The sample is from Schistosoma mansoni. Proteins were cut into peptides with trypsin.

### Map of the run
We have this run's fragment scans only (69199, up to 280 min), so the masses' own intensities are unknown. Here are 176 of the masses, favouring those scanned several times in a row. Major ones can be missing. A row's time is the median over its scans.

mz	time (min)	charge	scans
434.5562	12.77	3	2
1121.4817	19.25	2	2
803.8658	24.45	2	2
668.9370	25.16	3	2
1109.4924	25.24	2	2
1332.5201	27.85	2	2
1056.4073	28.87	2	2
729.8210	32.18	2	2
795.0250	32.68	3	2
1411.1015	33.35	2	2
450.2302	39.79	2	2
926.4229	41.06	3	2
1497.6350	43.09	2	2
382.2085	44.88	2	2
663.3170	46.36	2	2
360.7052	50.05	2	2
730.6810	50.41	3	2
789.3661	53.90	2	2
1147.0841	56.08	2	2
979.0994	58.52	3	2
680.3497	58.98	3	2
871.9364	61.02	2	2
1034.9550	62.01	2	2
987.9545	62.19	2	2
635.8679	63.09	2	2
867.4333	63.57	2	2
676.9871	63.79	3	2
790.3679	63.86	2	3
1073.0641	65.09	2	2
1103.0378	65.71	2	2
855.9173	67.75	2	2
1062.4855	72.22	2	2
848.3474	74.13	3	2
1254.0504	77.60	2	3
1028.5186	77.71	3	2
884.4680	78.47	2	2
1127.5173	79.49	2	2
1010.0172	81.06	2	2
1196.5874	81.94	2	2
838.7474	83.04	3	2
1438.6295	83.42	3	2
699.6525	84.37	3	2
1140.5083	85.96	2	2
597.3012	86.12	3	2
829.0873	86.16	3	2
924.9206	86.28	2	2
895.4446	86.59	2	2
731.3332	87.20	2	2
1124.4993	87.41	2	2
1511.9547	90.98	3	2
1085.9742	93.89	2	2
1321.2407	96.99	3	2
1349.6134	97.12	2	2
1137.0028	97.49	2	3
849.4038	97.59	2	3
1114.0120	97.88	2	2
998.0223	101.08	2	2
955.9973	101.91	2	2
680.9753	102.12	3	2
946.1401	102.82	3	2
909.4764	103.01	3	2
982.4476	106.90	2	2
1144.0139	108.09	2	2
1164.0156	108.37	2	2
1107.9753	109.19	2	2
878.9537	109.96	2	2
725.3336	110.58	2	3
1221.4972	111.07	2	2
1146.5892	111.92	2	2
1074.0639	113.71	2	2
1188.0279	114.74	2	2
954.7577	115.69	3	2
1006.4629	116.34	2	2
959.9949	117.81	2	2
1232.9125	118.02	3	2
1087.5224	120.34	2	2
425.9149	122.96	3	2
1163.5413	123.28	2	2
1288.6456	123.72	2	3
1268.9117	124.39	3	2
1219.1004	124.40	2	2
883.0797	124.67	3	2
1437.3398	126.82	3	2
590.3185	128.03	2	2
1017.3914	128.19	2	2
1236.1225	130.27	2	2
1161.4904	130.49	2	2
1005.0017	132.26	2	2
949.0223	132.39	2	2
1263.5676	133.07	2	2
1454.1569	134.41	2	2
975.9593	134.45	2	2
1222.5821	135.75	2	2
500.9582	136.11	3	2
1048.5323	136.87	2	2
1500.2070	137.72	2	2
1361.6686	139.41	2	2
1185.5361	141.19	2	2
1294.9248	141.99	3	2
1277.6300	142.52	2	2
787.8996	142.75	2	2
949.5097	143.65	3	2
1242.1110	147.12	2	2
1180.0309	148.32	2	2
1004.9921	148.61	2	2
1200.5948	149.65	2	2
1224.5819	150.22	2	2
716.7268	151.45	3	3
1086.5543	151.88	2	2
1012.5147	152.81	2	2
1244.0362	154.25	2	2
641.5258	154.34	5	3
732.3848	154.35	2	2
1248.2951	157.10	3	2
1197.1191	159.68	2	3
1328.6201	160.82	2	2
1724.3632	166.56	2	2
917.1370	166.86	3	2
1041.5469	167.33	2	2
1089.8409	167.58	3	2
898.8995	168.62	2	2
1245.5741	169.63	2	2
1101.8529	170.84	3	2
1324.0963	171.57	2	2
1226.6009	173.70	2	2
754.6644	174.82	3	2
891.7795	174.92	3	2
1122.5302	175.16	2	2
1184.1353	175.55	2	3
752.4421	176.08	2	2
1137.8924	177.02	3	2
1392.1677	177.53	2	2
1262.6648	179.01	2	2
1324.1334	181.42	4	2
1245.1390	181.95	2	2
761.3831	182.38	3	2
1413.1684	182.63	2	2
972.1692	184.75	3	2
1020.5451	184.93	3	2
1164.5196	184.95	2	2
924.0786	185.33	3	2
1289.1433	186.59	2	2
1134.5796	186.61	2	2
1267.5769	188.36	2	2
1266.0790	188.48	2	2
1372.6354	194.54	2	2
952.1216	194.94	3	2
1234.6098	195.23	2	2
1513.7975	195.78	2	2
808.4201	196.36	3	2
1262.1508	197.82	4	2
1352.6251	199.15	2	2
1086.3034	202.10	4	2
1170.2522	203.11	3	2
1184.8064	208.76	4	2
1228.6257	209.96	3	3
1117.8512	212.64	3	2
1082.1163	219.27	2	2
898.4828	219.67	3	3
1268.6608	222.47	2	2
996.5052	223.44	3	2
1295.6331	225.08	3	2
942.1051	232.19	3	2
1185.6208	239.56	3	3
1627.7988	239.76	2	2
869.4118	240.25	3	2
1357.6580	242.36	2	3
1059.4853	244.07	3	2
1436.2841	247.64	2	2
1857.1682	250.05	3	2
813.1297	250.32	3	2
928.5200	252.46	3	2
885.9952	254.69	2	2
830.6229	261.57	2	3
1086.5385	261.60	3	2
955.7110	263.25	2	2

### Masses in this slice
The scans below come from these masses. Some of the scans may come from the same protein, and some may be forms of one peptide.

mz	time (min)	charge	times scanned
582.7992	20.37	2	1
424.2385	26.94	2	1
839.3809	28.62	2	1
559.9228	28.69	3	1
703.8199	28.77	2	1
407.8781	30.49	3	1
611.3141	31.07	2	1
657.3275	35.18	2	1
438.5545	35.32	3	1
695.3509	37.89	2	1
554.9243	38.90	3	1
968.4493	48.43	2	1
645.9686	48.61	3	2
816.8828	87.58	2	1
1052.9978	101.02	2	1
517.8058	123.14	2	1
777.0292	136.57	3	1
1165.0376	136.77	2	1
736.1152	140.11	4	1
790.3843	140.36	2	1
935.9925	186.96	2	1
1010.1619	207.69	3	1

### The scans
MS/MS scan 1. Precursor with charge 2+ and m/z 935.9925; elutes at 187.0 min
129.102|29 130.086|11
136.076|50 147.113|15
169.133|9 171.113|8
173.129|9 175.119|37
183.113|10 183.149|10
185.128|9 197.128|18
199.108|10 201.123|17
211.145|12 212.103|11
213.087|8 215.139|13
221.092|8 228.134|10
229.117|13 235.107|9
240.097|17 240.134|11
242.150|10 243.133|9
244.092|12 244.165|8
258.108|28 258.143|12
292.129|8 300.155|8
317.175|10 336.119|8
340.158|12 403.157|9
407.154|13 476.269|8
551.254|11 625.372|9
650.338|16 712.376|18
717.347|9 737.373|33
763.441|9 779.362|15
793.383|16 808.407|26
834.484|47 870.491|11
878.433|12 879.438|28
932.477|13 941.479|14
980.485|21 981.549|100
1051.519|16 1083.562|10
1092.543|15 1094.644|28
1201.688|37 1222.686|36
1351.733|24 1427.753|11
Fragment matches: imm. Y (136.08) | y1 (175.12) | a2 (201.12) | b2 (229.12) | internal GAE-H2O (240.10) | internal GAE (258.11) | internal YGA (292.13) | internal DYG (336.12) | internal DYGA (407.15) | y8 (834.48) | y16++ (879.44) | y9 (981.55) | y10 (1094.64) | y11 (1222.69) | y12 (1351.73)
Suggested sequence: LDYGAEQIFGGYLLGVR
Conf.: 99%
Not ruled out: none close
Source protein: Beta'-coat protein (A0A3Q0KCM5)
Likely also present: EKLC[Carbamidomethyl]YVALDFEQEMATAASSSSLEK, charge 3, m/z 936.45; its peaks: y1 (147.11) | b2 (258.14) | y4 (476.27) | y6 (650.34) | y8 (808.41) | y10 (980.49) | y11 (1051.52) | b9 (1092.54)

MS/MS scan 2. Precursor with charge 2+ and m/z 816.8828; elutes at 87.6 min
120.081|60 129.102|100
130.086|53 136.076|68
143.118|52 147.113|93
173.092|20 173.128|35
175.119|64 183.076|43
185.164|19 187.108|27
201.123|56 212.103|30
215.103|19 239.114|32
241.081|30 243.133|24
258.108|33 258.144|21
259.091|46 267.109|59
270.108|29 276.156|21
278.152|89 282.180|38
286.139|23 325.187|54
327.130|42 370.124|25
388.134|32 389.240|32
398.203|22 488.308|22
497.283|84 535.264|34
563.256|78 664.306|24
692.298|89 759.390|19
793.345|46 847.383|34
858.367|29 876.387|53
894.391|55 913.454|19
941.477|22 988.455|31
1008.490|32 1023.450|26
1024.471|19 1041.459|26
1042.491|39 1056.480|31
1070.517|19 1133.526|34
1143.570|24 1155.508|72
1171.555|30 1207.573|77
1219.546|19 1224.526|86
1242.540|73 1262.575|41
Fragment matches: y1-H2O (129.10) | y1-NH3 (130.09) | y1 (147.11) | a2 (173.09) | b2-H2O (183.08) | b3 (258.11) | y2-H2O (258.14) | y2 (276.16) | y3 (389.24) | y4 (488.31) | y9 (1133.53) | y10 (1262.58)
Suggested sequence: EAGIEEEEEEVIEK
Conf.: 90%
Not ruled out: none close
Source protein: Bravo_FIGEY domain-containing protein (A0A5K4ELB7)

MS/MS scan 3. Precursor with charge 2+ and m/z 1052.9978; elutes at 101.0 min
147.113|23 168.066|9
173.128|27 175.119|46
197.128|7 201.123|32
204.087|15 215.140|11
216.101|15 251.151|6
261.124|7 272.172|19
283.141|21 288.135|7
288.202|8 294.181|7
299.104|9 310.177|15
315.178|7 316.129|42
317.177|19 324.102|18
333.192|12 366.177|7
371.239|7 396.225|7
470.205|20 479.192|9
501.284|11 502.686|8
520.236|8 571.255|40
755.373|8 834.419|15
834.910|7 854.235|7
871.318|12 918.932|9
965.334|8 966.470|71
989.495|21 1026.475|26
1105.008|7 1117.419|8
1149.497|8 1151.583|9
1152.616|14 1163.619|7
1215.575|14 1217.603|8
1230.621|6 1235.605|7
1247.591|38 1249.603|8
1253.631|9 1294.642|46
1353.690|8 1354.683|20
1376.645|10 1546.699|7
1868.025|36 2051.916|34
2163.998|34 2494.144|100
Fragment matches: y1 (147.11) | internal PNA (283.14) | a2 (288.14) | y2 (310.18) | b2 (316.13) | internal PNAI (396.23) | y3 (470.21) | b3 (479.19) | y4 (571.26) | y6 (755.37) | y8 (966.47) | y10 (1151.58) | y11-NH3 (1235.61) | y12 (1353.69)
Suggested sequence: WEYC[Carbamidomethyl]LTTGKPNAITC[Carbamidomethyl]YK
Conf.: 99%
Not ruled out: none close
Source protein: Bravo_FIGEY domain-containing protein (A0A5K4ELB7)

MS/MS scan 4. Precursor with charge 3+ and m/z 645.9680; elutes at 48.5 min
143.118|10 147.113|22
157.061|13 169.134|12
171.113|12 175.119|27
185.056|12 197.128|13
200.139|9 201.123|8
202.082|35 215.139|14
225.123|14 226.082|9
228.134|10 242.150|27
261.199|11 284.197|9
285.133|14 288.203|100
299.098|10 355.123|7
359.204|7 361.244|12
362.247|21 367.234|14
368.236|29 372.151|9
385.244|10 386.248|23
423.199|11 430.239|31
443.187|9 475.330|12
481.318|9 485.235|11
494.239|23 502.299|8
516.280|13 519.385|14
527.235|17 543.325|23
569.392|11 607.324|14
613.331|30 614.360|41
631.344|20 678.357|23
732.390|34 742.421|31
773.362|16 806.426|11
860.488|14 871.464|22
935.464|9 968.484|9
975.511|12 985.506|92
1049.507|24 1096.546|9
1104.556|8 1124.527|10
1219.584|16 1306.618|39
Fragment matches: y1 (175.12) | b2-NH3 (185.06) | b2 (202.08) | y2 (288.20) | b3-NH3 (299.10) | y4 (502.30) | y5-H2O (613.33) | y5 (631.34) | y6 (732.39) | y7 (860.49) | y8 (975.51) | y9 (1104.56) | y10 (1219.58) | y11 (1306.62)
Suggested sequence: SNNSNLSDEDKTEVDLR
Conf.: 99%
Not ruled out: none close
Source protein: Putative polyadenylate binding protein (G4VPZ5)

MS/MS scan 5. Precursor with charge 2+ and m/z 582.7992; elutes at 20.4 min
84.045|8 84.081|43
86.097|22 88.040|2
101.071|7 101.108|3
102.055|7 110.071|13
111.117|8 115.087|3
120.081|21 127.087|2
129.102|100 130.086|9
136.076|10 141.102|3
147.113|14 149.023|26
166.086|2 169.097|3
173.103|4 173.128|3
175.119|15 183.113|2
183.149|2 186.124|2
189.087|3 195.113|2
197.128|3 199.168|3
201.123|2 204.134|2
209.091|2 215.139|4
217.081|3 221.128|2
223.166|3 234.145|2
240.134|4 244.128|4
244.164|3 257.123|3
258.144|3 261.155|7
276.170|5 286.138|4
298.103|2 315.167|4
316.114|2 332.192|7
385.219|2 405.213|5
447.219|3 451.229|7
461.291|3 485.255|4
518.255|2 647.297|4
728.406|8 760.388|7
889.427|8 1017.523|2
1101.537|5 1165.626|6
Fragment matches: imm. E-H2O (84.05) | imm. K-NH3 (84.08) | imm. L/I (86.10) | imm. D (88.04) | imm. K (101.11) | imm. E (102.06) | imm. F (120.08) | y1-H2O (129.10) | y1-NH3 (130.09) | y1 (147.11) | y2-NH3 (244.13) | y2 (261.16) | b2 (276.17) | internal EAD-H2O (298.10) | y3-NH3 (315.17) | internal EAD (316.11) | y3 (332.19) | b3 (405.21) | y4 (447.22) | y5 (518.26) | y6 (647.30) | y7 (760.39) | y8 (889.43) | y9 (1017.52)
Suggested sequence: FKEIEADANK
Conf.: 99%
Not ruled out: none close
Source protein: Putative polyadenylate binding protein (G4VPZ5)

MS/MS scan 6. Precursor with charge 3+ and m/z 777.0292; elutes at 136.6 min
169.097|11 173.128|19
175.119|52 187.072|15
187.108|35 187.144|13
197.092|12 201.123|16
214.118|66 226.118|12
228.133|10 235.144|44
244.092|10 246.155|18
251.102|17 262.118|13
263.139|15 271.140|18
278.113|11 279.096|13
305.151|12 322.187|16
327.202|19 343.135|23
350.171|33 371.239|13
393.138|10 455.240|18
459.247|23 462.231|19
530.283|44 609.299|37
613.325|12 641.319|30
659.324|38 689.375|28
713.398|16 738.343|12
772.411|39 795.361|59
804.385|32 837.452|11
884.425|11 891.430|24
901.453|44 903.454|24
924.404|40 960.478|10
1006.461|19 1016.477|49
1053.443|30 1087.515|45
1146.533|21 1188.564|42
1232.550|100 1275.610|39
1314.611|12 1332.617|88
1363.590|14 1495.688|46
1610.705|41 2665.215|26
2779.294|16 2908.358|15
Fragment matches: b2-H2O (169.10) | y1 (175.12) | internal AD (187.07) | b2 (187.11) | internal NV (214.12) | internal VY-CO (235.14) | internal DY-CO (251.10) | internal VY (263.14) | internal VGN (271.14) | internal DY (279.10) | y2 (322.19) | b3 (350.17) | y3 (459.25) | y4 (530.28) | y5-H2O (641.32) | y5 (659.32) | y6 (772.41) | y7-NH3 (884.43) | y7 (901.45) | y8 (1016.48) | y9 (1087.52) | y10 (1188.56) | y12-H2O (1314.61) | y12 (1332.62) | y13 (1495.69) | y14 (1610.71)
Suggested sequence: SVYVGNVDYGSTADELEAHFR
Conf.: 99%
Not ruled out: none close
Source protein: Putative polyadenylate binding protein (G4VPZ5)

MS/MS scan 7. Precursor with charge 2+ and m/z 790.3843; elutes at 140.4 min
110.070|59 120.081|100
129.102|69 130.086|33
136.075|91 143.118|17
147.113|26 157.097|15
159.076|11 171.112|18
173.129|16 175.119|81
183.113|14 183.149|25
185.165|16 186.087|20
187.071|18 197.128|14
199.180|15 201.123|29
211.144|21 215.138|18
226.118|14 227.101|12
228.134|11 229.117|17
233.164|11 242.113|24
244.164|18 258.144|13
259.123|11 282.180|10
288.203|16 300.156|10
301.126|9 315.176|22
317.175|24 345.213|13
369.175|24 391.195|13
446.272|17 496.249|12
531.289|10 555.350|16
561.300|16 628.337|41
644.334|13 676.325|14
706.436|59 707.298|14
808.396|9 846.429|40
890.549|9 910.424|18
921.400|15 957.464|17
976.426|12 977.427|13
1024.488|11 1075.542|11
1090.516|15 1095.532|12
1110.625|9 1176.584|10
Fragment matches: imm. F (120.08) | a2 (159.08) | y1 (175.12) | b2 (187.07) | a3 (258.14) | y4 (496.25) | y8 (910.42)
Suggested sequence: DAVEAAIALDDSSFR
Conf.: 55%
Not ruled out: another sequence or form, probability 45%
Source protein: Putative polyadenylate binding protein (G4VPZ5), if the peptide is right

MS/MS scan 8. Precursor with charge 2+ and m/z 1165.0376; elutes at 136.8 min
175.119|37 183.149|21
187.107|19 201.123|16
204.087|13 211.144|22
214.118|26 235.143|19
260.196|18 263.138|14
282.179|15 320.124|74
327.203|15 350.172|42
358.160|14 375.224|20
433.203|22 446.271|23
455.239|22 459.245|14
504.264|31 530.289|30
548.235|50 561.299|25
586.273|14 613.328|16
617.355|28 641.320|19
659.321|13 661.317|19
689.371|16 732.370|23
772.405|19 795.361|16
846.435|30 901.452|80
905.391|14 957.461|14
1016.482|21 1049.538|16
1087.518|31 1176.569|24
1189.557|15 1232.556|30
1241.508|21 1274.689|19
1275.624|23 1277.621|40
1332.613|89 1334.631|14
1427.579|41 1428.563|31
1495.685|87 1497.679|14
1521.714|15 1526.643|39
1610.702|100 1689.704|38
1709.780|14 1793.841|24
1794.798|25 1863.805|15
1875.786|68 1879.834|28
Same neutral mass as scan 6, in a different charge state and at about the same time. Recurring here: that scan's y5, y6, y7, y8, y9, y12, y13 and y14.
Fragment matches: y1 (175.12) | b2 (187.11) | b3 (350.17) | internal DEL (358.16) | y3 (459.25) | y4 (530.29) | y10-NH3++ (586.27) | y5-H2O (641.32) | y5 (659.32) | y6 (772.41) | y7 (901.45) | y8 (1016.48) | y9 (1087.52) | y12 (1332.61) | y13 (1495.69) | y14 (1610.70) | y15 (1709.78) | y17-NH3 (1863.81)
Suggested sequence: SVYVGNVDYGSTADELEAHFR
Conf.: 99%
Not ruled out: none close
Source protein: Putative polyadenylate binding protein (G4VPZ5)

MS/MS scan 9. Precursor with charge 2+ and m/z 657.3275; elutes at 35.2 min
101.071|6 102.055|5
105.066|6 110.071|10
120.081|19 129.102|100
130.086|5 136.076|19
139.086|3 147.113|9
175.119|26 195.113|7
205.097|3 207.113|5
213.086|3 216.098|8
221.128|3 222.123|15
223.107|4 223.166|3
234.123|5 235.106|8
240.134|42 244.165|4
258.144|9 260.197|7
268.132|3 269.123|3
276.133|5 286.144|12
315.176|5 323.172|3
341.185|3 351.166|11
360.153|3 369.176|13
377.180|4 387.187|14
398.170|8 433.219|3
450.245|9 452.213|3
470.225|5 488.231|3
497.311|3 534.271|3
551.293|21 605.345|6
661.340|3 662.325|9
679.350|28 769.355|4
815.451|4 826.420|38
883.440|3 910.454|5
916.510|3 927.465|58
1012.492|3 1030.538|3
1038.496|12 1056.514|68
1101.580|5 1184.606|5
Fragment matches: imm. Q (101.07) | a1 (102.06) | imm. F (120.08) | y1 (175.12) | b2-H2O (240.13) | b2 (258.14) | internal FQ (276.13) | b3-H2O (369.18) | internal TFQ (377.18) | b3 (387.19) | y3-NH3 (433.22) | y3 (450.25) | b4-H2O (470.23) | b4 (488.23) | y4-NH3 (534.27) | y4 (551.29) | y5-H2O (661.34) | y5-NH3 (662.33) | y5 (679.35) | y6 (826.42) | y7 (927.47) | y8-H2O (1038.50) | y8 (1056.51) | y9 (1184.61)
Suggested sequence: EKETFQTFQR
Conf.: 99%
Not ruled out: none close
Source protein: Bravo_FIGEY domain-containing protein (A0A5K4ELB7)

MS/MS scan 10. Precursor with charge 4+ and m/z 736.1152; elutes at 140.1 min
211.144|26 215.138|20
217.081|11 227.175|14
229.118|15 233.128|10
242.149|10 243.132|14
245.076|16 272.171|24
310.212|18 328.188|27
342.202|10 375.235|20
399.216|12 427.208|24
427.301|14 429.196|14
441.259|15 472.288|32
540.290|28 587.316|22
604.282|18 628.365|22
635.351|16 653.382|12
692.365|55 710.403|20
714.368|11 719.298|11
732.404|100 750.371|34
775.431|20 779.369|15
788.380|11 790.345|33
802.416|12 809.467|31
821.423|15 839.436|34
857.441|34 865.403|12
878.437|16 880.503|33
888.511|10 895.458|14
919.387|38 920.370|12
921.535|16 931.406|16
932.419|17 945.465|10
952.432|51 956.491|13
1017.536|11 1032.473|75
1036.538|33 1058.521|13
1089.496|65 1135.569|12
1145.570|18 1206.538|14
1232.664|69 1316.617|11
Fragment matches: y3 (375.24) | a4 (399.22) | b4 (427.21) | internal AIDE (429.20) | b5 (540.29) | y5 (587.32) | b6 (653.38) | b7 (710.40) | y6 (750.37) | y14-H2O++ (779.37) | y14++ (788.38) | b8 (809.47) | y7 (865.40) | b9 (880.50) | y8 (952.43) | y9 (1089.50) | y11 (1316.62)
Suggested sequence: AFAHIIGVAIDEESATNLHSDYPDSIR
Conf.: 99%
Not ruled out: none close
Source protein: Putative rab9 and (G4V6R4)

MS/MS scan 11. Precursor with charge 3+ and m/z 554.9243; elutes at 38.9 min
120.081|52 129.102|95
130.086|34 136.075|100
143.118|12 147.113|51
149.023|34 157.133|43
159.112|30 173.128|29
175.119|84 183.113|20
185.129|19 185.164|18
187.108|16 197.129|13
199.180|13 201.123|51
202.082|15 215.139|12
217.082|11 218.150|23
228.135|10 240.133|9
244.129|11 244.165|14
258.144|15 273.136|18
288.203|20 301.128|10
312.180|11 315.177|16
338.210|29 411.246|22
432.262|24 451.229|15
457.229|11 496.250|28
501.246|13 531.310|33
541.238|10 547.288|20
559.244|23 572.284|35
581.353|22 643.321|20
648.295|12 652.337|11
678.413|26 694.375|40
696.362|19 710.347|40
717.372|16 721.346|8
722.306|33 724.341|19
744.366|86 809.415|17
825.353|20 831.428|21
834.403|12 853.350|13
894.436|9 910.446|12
Fragment matches: imm. Y (136.08) | y1 (175.12) | y3 (432.26) | b5-H2O (541.24) | y4 (547.29) | b5 (559.24) | y5 (710.35) | b6 (722.31) | y6 (809.42) | a7 (825.35) | b7 (853.35)
Suggested sequence: DRGETYMVYDKER with an M+1 precursor
Conf.: 99%
Not ruled out: none close
Source protein: Bravo_FIGEY domain-containing protein (A0A5K4ELB7)

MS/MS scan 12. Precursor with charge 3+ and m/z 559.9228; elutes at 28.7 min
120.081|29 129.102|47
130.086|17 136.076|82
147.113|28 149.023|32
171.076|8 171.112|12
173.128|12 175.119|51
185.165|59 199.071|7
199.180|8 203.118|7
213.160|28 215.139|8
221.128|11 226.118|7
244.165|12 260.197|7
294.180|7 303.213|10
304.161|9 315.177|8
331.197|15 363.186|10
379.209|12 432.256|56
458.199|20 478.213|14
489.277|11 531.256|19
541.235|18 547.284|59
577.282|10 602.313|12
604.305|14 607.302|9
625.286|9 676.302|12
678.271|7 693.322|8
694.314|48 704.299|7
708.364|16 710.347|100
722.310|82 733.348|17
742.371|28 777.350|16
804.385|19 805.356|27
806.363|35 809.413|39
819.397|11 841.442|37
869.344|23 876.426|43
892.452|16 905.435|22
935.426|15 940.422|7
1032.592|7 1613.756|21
Fragment matches: imm. Y (136.08) | y1 (175.12) | y2 (304.16) | y3 (432.26) | b4 (458.20) | b5-H2O (541.24) | y4 (547.28) | y5-NH3 (693.32) | a6 (694.31) | b6-H2O (704.30) | y5 (710.35) | b6 (722.31) | y6 (809.41) | b7 (869.34) | y7-CH4SO (892.45)
Suggested sequence: DRGETYM[Oxidation]VYDKER
Conf.: 99%
Not ruled out: none close
Source protein: Bravo_FIGEY domain-containing protein (A0A5K4ELB7)

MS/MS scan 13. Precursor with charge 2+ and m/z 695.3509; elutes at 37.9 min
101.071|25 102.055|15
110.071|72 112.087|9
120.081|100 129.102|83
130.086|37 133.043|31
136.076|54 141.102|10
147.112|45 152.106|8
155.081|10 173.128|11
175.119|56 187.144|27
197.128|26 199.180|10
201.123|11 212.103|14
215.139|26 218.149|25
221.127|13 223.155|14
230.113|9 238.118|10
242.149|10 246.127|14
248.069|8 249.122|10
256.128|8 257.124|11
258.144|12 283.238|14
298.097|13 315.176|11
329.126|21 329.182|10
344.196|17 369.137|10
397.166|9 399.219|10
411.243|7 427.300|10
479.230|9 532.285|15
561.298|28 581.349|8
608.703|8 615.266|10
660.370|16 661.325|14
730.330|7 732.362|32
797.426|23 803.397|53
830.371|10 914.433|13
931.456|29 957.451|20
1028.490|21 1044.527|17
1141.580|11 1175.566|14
Fragment matches: imm. Q (101.07) | imm. H (110.07) | imm. F (120.08) | y1-H2O (129.10) | y1-NH3 (130.09) | imm. C(cam) (133.04) | y1 (147.11) | a2 (187.14) | b2-H2O (197.13) | y2-NH3 (201.12) | internal TQ-H2O (212.10) | b2 (215.14) | y2 (218.15) | internal TF-CO (221.13) | internal TQ (230.11) | internal TF (249.12) | internal C[Carbamidomethyl]H (298.10) | y3-NH3 (329.18) | b3-H2O (344.20) | internal C[Carbamidomethyl]HV (397.17) | y7++ (399.22) | y8++ (479.23) | y5 (561.30) | y6 (660.37) | b6 (730.33) | y7 (797.43) | y8 (957.45) | y9 (1028.49) | y10 (1175.57)
Suggested sequence: LTFAC[Carbamidomethyl]HVNTQAK
Conf.: 99%
Not ruled out: none close
Source protein: Bravo_FIGEY domain-containing protein (A0A5K4ELB7)

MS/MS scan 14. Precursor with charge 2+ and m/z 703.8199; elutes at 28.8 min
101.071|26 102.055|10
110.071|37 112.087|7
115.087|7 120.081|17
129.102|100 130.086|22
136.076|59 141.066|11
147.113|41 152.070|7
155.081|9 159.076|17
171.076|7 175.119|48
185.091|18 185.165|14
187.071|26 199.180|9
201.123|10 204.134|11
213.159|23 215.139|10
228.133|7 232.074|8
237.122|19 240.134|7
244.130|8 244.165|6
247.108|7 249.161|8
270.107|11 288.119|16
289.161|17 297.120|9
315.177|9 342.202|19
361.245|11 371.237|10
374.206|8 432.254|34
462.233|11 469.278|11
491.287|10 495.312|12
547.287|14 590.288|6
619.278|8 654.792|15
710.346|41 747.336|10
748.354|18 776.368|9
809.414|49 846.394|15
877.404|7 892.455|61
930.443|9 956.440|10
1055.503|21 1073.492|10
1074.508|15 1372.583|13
Compared with scan 12, the neutral mass is about 271.12 Da lighter. The peaks in common include scan 12's y1, y3, y4, y5 and y6. Shifted by that mass: that scan's b4 to 187.07 (b2 here).
Fragment matches: imm. E (102.06) | imm. R-NH3 (112.09) | imm. Y (136.08) | a2 (159.08) | y1 (175.12) | b2 (187.07) | b3-H2O (270.11) | b3 (288.12) | y3 (432.25) | y4 (547.29) | y5 (710.35) | y6 (809.41) | y7-CH4SO (892.46)
Suggested sequence: GETYM[Oxidation]VYDKER
Conf.: 90%
Not ruled out: none close
Source protein: Bravo_FIGEY domain-containing protein (A0A5K4ELB7)

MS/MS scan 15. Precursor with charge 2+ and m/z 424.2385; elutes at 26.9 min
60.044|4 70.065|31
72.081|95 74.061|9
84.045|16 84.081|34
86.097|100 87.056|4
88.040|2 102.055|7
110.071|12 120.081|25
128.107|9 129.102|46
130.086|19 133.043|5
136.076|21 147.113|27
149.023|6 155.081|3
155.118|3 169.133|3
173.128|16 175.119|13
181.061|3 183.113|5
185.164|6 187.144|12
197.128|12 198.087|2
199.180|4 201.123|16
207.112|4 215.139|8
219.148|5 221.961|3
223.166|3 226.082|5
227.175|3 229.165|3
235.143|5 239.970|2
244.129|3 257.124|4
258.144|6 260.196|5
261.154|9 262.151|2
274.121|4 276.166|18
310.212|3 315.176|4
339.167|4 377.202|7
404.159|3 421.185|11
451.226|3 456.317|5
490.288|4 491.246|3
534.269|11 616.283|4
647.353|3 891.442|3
Fragment matches: imm. V (72.08) | imm. T (74.06) | imm. K-NH3 (84.08) | imm. L/I (86.10) | imm. N (87.06) | y1-H2O (129.10) | y1-NH3 (130.09) | imm. C(cam) (133.04) | y1 (147.11) | a2 (173.13) | b2-H2O (183.11) | internal TI-CO (187.14) | internal TI-H2O (197.13) | internal IL-CO (199.18) | b2 (201.12) | internal TI (215.14) | internal IL (227.18) | y2-NH3 (244.13) | y2 (261.15) | internal LC[Carbamidomethyl] (274.12) | y3-NH3 (404.16) | y3 (421.19) | y4 (534.27) | y5 (647.35)
Suggested sequence: VTILC[Carbamidomethyl]NK
Conf.: 99%
Not ruled out: none close
Source protein: Putative polyadenylate binding protein (G4VPZ5)

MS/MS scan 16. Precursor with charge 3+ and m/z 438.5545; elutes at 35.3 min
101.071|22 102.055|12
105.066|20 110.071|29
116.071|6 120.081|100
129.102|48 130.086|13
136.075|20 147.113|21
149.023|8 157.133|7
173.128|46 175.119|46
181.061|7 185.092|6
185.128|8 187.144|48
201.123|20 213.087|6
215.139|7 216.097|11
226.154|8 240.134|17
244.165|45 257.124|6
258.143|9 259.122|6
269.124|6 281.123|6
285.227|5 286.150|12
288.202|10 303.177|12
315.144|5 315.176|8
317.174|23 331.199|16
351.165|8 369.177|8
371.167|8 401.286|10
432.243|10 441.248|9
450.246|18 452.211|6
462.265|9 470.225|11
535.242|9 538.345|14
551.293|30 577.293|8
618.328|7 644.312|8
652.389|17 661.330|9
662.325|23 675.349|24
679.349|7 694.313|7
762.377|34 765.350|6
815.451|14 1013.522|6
Same neutral mass as scan 9, at another charge and at about the same time. Recurring here: scan 9's b2, y1, y3, y4 and y5.
Fragment matches: imm. Q (101.07) | a1 (102.06) | imm. F (120.08) | y1 (175.12) | b3-H2O++ (185.09) | b2-H2O (240.13) | b2 (258.14) | y2-NH3 (286.15) | y2 (303.18) | b3-H2O (369.18) | y3 (450.25) | b4-H2O (470.23) | y4 (551.29) | y5-NH3 (662.33) | y5 (679.35)
Suggested sequence: EKETFQTFQR
Conf.: 99%
Not ruled out: none close
Source protein: Bravo_FIGEY domain-containing protein (A0A5K4ELB7)

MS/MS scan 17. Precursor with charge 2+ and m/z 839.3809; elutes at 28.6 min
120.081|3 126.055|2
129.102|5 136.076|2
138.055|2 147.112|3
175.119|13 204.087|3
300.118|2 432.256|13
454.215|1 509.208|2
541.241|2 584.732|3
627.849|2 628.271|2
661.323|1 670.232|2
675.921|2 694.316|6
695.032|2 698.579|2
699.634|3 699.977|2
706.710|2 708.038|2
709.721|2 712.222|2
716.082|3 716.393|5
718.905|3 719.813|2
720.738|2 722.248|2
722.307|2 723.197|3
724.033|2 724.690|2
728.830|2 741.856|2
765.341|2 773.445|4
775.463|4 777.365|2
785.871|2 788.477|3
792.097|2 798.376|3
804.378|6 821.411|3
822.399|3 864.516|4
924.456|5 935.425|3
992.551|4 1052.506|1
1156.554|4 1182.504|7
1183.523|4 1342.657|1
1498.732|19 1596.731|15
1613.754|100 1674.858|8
Same neutral mass as scan 12, at another charge and at about the same time. Recurring here: scan 12's b6, y1 and y3.
Fragment matches: imm. Y (136.08) | y1 (175.12) | y3 (432.26) | b5-H2O (541.24) | a6 (694.32) | b6 (722.31) | b10-CH4SO (1182.50) | y12-CH4SO (1498.73)
Suggested sequence: DRGETYM[Oxidation]VYDKER
Conf.: 90%
Not ruled out: none close
Source protein: Bravo_FIGEY domain-containing protein (A0A5K4ELB7)

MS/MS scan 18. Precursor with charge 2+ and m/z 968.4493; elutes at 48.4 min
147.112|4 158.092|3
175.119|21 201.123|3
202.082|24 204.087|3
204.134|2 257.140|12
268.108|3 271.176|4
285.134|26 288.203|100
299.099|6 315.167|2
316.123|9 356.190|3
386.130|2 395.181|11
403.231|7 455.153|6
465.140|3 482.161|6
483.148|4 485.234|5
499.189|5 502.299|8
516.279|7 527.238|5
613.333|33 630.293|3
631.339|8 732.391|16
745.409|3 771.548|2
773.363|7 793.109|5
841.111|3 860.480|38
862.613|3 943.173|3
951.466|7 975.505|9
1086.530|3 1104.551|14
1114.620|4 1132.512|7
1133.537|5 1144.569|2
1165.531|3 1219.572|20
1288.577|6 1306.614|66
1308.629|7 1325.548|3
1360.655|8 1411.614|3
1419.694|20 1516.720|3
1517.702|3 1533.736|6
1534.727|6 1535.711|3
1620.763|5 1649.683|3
The same neutral mass as scan 4, at another charge and at about the same time. Recurring here: that scan's y4, y5, y6, y7, y8, y9, y10 and y11.
Fragment matches: y1-NH3 (158.09) | y1 (175.12) | internal LS (201.12) | b2 (202.08) | y2-NH3 (271.18) | y2 (288.20) | b3-NH3 (299.10) | internal SNL (315.17) | b3 (316.12) | b4-NH3 (386.13) | y3 (403.23) | b5-H2O (499.19) | y4 (502.30) | y5-H2O (613.33) | b6 (630.29) | y5 (631.34) | y6 (732.39) | y7 (860.48) | y8 (975.51) | y9-H2O (1086.53) | y9 (1104.55) | y10 (1219.57) | y11-H2O (1288.58) | y11 (1306.61) | y12 (1419.69) | y13-NH3 (1516.72) | y13 (1533.74) | y13 M+1 (1534.73) | y14 (1620.76)
Suggested sequence: SNNSNLSDEDKTEVDLR
Conf.: 99%
Not ruled out: none close
Source protein: Putative polyadenylate binding protein (G4VPZ5)

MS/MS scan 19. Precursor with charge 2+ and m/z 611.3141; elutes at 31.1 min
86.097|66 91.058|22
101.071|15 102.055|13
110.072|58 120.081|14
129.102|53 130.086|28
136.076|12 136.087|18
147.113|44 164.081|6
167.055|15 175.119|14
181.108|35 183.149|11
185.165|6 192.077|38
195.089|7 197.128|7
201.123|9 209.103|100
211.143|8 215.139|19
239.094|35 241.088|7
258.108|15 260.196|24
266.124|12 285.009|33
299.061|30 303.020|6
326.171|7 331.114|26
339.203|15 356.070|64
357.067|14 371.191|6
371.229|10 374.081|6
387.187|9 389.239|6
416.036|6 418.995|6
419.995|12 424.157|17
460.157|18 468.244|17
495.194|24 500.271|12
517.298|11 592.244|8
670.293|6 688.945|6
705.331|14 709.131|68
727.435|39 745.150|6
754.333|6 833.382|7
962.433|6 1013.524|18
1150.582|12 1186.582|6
Fragment matches: imm. L/I (86.10) | imm. Q (101.07) | imm. E (102.06) | imm. H (110.07) | y1-H2O (129.10) | y1-NH3 (130.09) | y1 (147.11) | a2 (181.11) | internal PI-CO (183.15) | internal HG (195.09) | b2 (209.10) | internal PI (211.14) | b5-H2O++ (239.09) | internal QE (258.11) | y2 (260.20) | b3 (266.12) | internal DPI (326.17) | internal PIQ (339.20) | internal IQE (371.19) | y3-H2O (371.23) | y3 (389.24) | internal HGND (424.16) | internal PIQE (468.24) | b5 (495.19) | y4-NH3 (500.27) | y4 (517.30) | b6 (592.24) | b7 (705.33) | y6 (727.44) | b8 (833.38) | b9 (962.43) | y9 (1013.52) | y10 (1150.58)
Suggested sequence: AHGNDPIQELK
Conf.: 99%
Not ruled out: none close
Source protein: Bravo_FIGEY domain-containing protein (A0A5K4ELB7)

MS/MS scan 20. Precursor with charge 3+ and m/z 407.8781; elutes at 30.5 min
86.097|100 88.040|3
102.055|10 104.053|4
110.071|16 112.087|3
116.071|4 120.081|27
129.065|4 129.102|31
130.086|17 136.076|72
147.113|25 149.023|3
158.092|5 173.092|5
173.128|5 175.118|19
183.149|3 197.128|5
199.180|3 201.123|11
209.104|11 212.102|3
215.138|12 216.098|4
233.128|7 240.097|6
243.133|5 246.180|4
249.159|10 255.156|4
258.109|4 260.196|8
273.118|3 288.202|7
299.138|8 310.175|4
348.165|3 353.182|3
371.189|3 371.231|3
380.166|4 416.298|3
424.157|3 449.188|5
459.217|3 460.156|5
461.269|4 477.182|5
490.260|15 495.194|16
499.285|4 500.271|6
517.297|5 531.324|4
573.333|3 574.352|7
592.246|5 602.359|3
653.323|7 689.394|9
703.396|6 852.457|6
Same neutral mass as scan 19, in a different charge state. The peaks in common include that scan's b2, b5, b6, y1, y2 and y4.
Fragment matches: imm. L/I (86.10) | imm. D (88.04) | imm. E (102.06) | imm. H (110.07) | y1-H2O (129.10) | y1-NH3 (130.09) | y1 (147.11) | b2 (209.10) | y2 (260.20) | internal IQE-H2O (353.18) | internal IQE (371.19) | y3-H2O (371.23) | b4 (380.17) | internal HGND (424.16) | b5-H2O (477.18) | b5 (495.19) | y4-H2O (499.29) | y4-NH3 (500.27) | y4 (517.30) | b6 (592.25)
Suggested sequence: AHGNDPIQELK
Conf.: 99%
Not ruled out: none close
Source protein: Bravo_FIGEY domain-containing protein (A0A5K4ELB7)

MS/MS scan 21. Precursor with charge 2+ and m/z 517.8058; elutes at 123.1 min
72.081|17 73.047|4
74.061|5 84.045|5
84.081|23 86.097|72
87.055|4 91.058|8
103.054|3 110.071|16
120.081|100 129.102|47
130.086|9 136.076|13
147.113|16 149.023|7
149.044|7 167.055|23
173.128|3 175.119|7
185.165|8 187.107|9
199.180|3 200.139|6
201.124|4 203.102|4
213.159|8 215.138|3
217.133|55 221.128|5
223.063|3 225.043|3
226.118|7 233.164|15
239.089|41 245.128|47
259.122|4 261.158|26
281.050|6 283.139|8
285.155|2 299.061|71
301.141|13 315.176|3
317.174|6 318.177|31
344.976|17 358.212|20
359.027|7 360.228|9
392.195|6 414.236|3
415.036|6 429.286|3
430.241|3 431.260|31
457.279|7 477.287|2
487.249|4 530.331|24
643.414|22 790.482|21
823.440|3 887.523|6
Fragment matches: imm. V (72.08) | imm. K-NH3 (84.08) | imm. L/I (86.10) | imm. N (87.06) | imm. F (120.08) | y1-H2O (129.10) | y1-NH3 (130.09) | y1 (147.11) | internal IV-CO (185.17) | internal IV (213.16) | a2 (217.13) | b2 (245.13) | y2 (261.16) | internal IGN (285.16) | y3 (318.18) | internal PFI (358.21) | internal FIV (360.23) | b3 (392.20) | y4-NH3 (414.24) | y4 (431.26) | internal PFIV (457.28) | y5 (530.33) | y6 (643.41) | y7 (790.48)
Suggested sequence: FPFIVIGNK
Conf.: 99%
Not ruled out: none close
Source protein: Putative rab9 and (G4V6R4)

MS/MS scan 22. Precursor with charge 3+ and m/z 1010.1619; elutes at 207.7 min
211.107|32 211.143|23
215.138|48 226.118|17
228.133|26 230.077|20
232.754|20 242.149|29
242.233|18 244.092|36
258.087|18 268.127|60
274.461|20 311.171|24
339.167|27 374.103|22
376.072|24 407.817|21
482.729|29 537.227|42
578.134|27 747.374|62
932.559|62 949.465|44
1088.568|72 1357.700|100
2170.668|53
Fragment matches: b2 (211.11) | internal LN (228.13) | internal ND (230.08) | b3 (268.13) | a4 (311.17) | b4 (339.17) | b6-H2O (537.23) | y7 (747.37) | y10 (1088.57) | y13 (1357.70)
Suggested sequence: IN[Ammonia-loss]GASEESLIFLNDANPTALLDASANTQR
Conf.: 30%
Not ruled out: another sequence or form, probability 70%
Source protein: Bravo_FIGEY domain-containing protein (A0A5K4ELB7), if the peptide is right

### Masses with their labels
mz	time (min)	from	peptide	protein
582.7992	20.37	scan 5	FKEIEADANK	Putative polyadenylate binding protein (G4VPZ5)
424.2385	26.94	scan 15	VTILC[Carbamidomethyl]NK	Putative polyadenylate binding protein (G4VPZ5)
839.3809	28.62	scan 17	DRGETYM[Oxidation]VYDKER	Bravo_FIGEY domain-containing protein (A0A5K4ELB7)
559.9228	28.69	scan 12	DRGETYM[Oxidation]VYDKER	Bravo_FIGEY domain-containing protein (A0A5K4ELB7)
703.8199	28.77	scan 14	GETYM[Oxidation]VYDKER	Bravo_FIGEY domain-containing protein (A0A5K4ELB7)
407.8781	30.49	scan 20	AHGNDPIQELK	Bravo_FIGEY domain-containing protein (A0A5K4ELB7)
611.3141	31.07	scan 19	AHGNDPIQELK	Bravo_FIGEY domain-containing protein (A0A5K4ELB7)
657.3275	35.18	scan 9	EKETFQTFQR	Bravo_FIGEY domain-containing protein (A0A5K4ELB7)
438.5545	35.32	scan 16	EKETFQTFQR	Bravo_FIGEY domain-containing protein (A0A5K4ELB7)
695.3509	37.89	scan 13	LTFAC[Carbamidomethyl]HVNTQAK	Bravo_FIGEY domain-containing protein (A0A5K4ELB7)
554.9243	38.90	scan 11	DRGETYMVYDKER with an M+1 precursor	Bravo_FIGEY domain-containing protein (A0A5K4ELB7)
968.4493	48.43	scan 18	SNNSNLSDEDKTEVDLR	Putative polyadenylate binding protein (G4VPZ5)
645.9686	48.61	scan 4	SNNSNLSDEDKTEVDLR	Putative polyadenylate binding protein (G4VPZ5)
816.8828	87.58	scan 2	EAGIEEEEEEVIEK	Bravo_FIGEY domain-containing protein (A0A5K4ELB7)
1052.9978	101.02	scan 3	WEYC[Carbamidomethyl]LTTGKPNAITC[Carbamidomethyl]YK	Bravo_FIGEY domain-containing protein (A0A5K4ELB7)
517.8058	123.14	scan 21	FPFIVIGNK	Putative rab9 and (G4V6R4)
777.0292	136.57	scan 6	SVYVGNVDYGSTADELEAHFR	Putative polyadenylate binding protein (G4VPZ5)
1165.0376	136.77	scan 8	SVYVGNVDYGSTADELEAHFR	Putative polyadenylate binding protein (G4VPZ5)
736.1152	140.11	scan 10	AFAHIIGVAIDEESATNLHSDYPDSIR	Putative rab9 and (G4V6R4)
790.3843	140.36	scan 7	DAVEAAIALDDSSFR (uncertain)	Putative polyadenylate binding protein (G4VPZ5), if the peptide is right
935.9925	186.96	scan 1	LDYGAEQIFGGYLLGVR	Beta'-coat protein (A0A3Q0KCM5)
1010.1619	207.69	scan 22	IN[Ammonia-loss]GASEESLIFLNDANPTALLDASANTQR (only a guess)	Bravo_FIGEY domain-containing protein (A0A5K4ELB7), if the peptide is right

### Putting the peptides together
- Scans 2, 3, 9, 11, 12, 13, 14, 16, 17, 19 and 20: 7 peptides of Bravo_FIGEY domain-containing protein (A0A5K4ELB7). These scans cover residues 69-80, 224-240, 632-645 and 788-821 of its 940 residues. Scan 22 may belong here too.
- Scans 4, 5, 6, 8, 15 and 18: 4 peptides of Putative polyadenylate binding protein (G4VPZ5). These scans cover residues 45-54, 79-116 and 124-130 of its 223 residues. Scan 7 may belong here too.
- Scans 10 and 21: 2 peptides of Putative rab9 and (G4V6R4). These scans cover residues 118-126 and 165-191 of its 205 residues.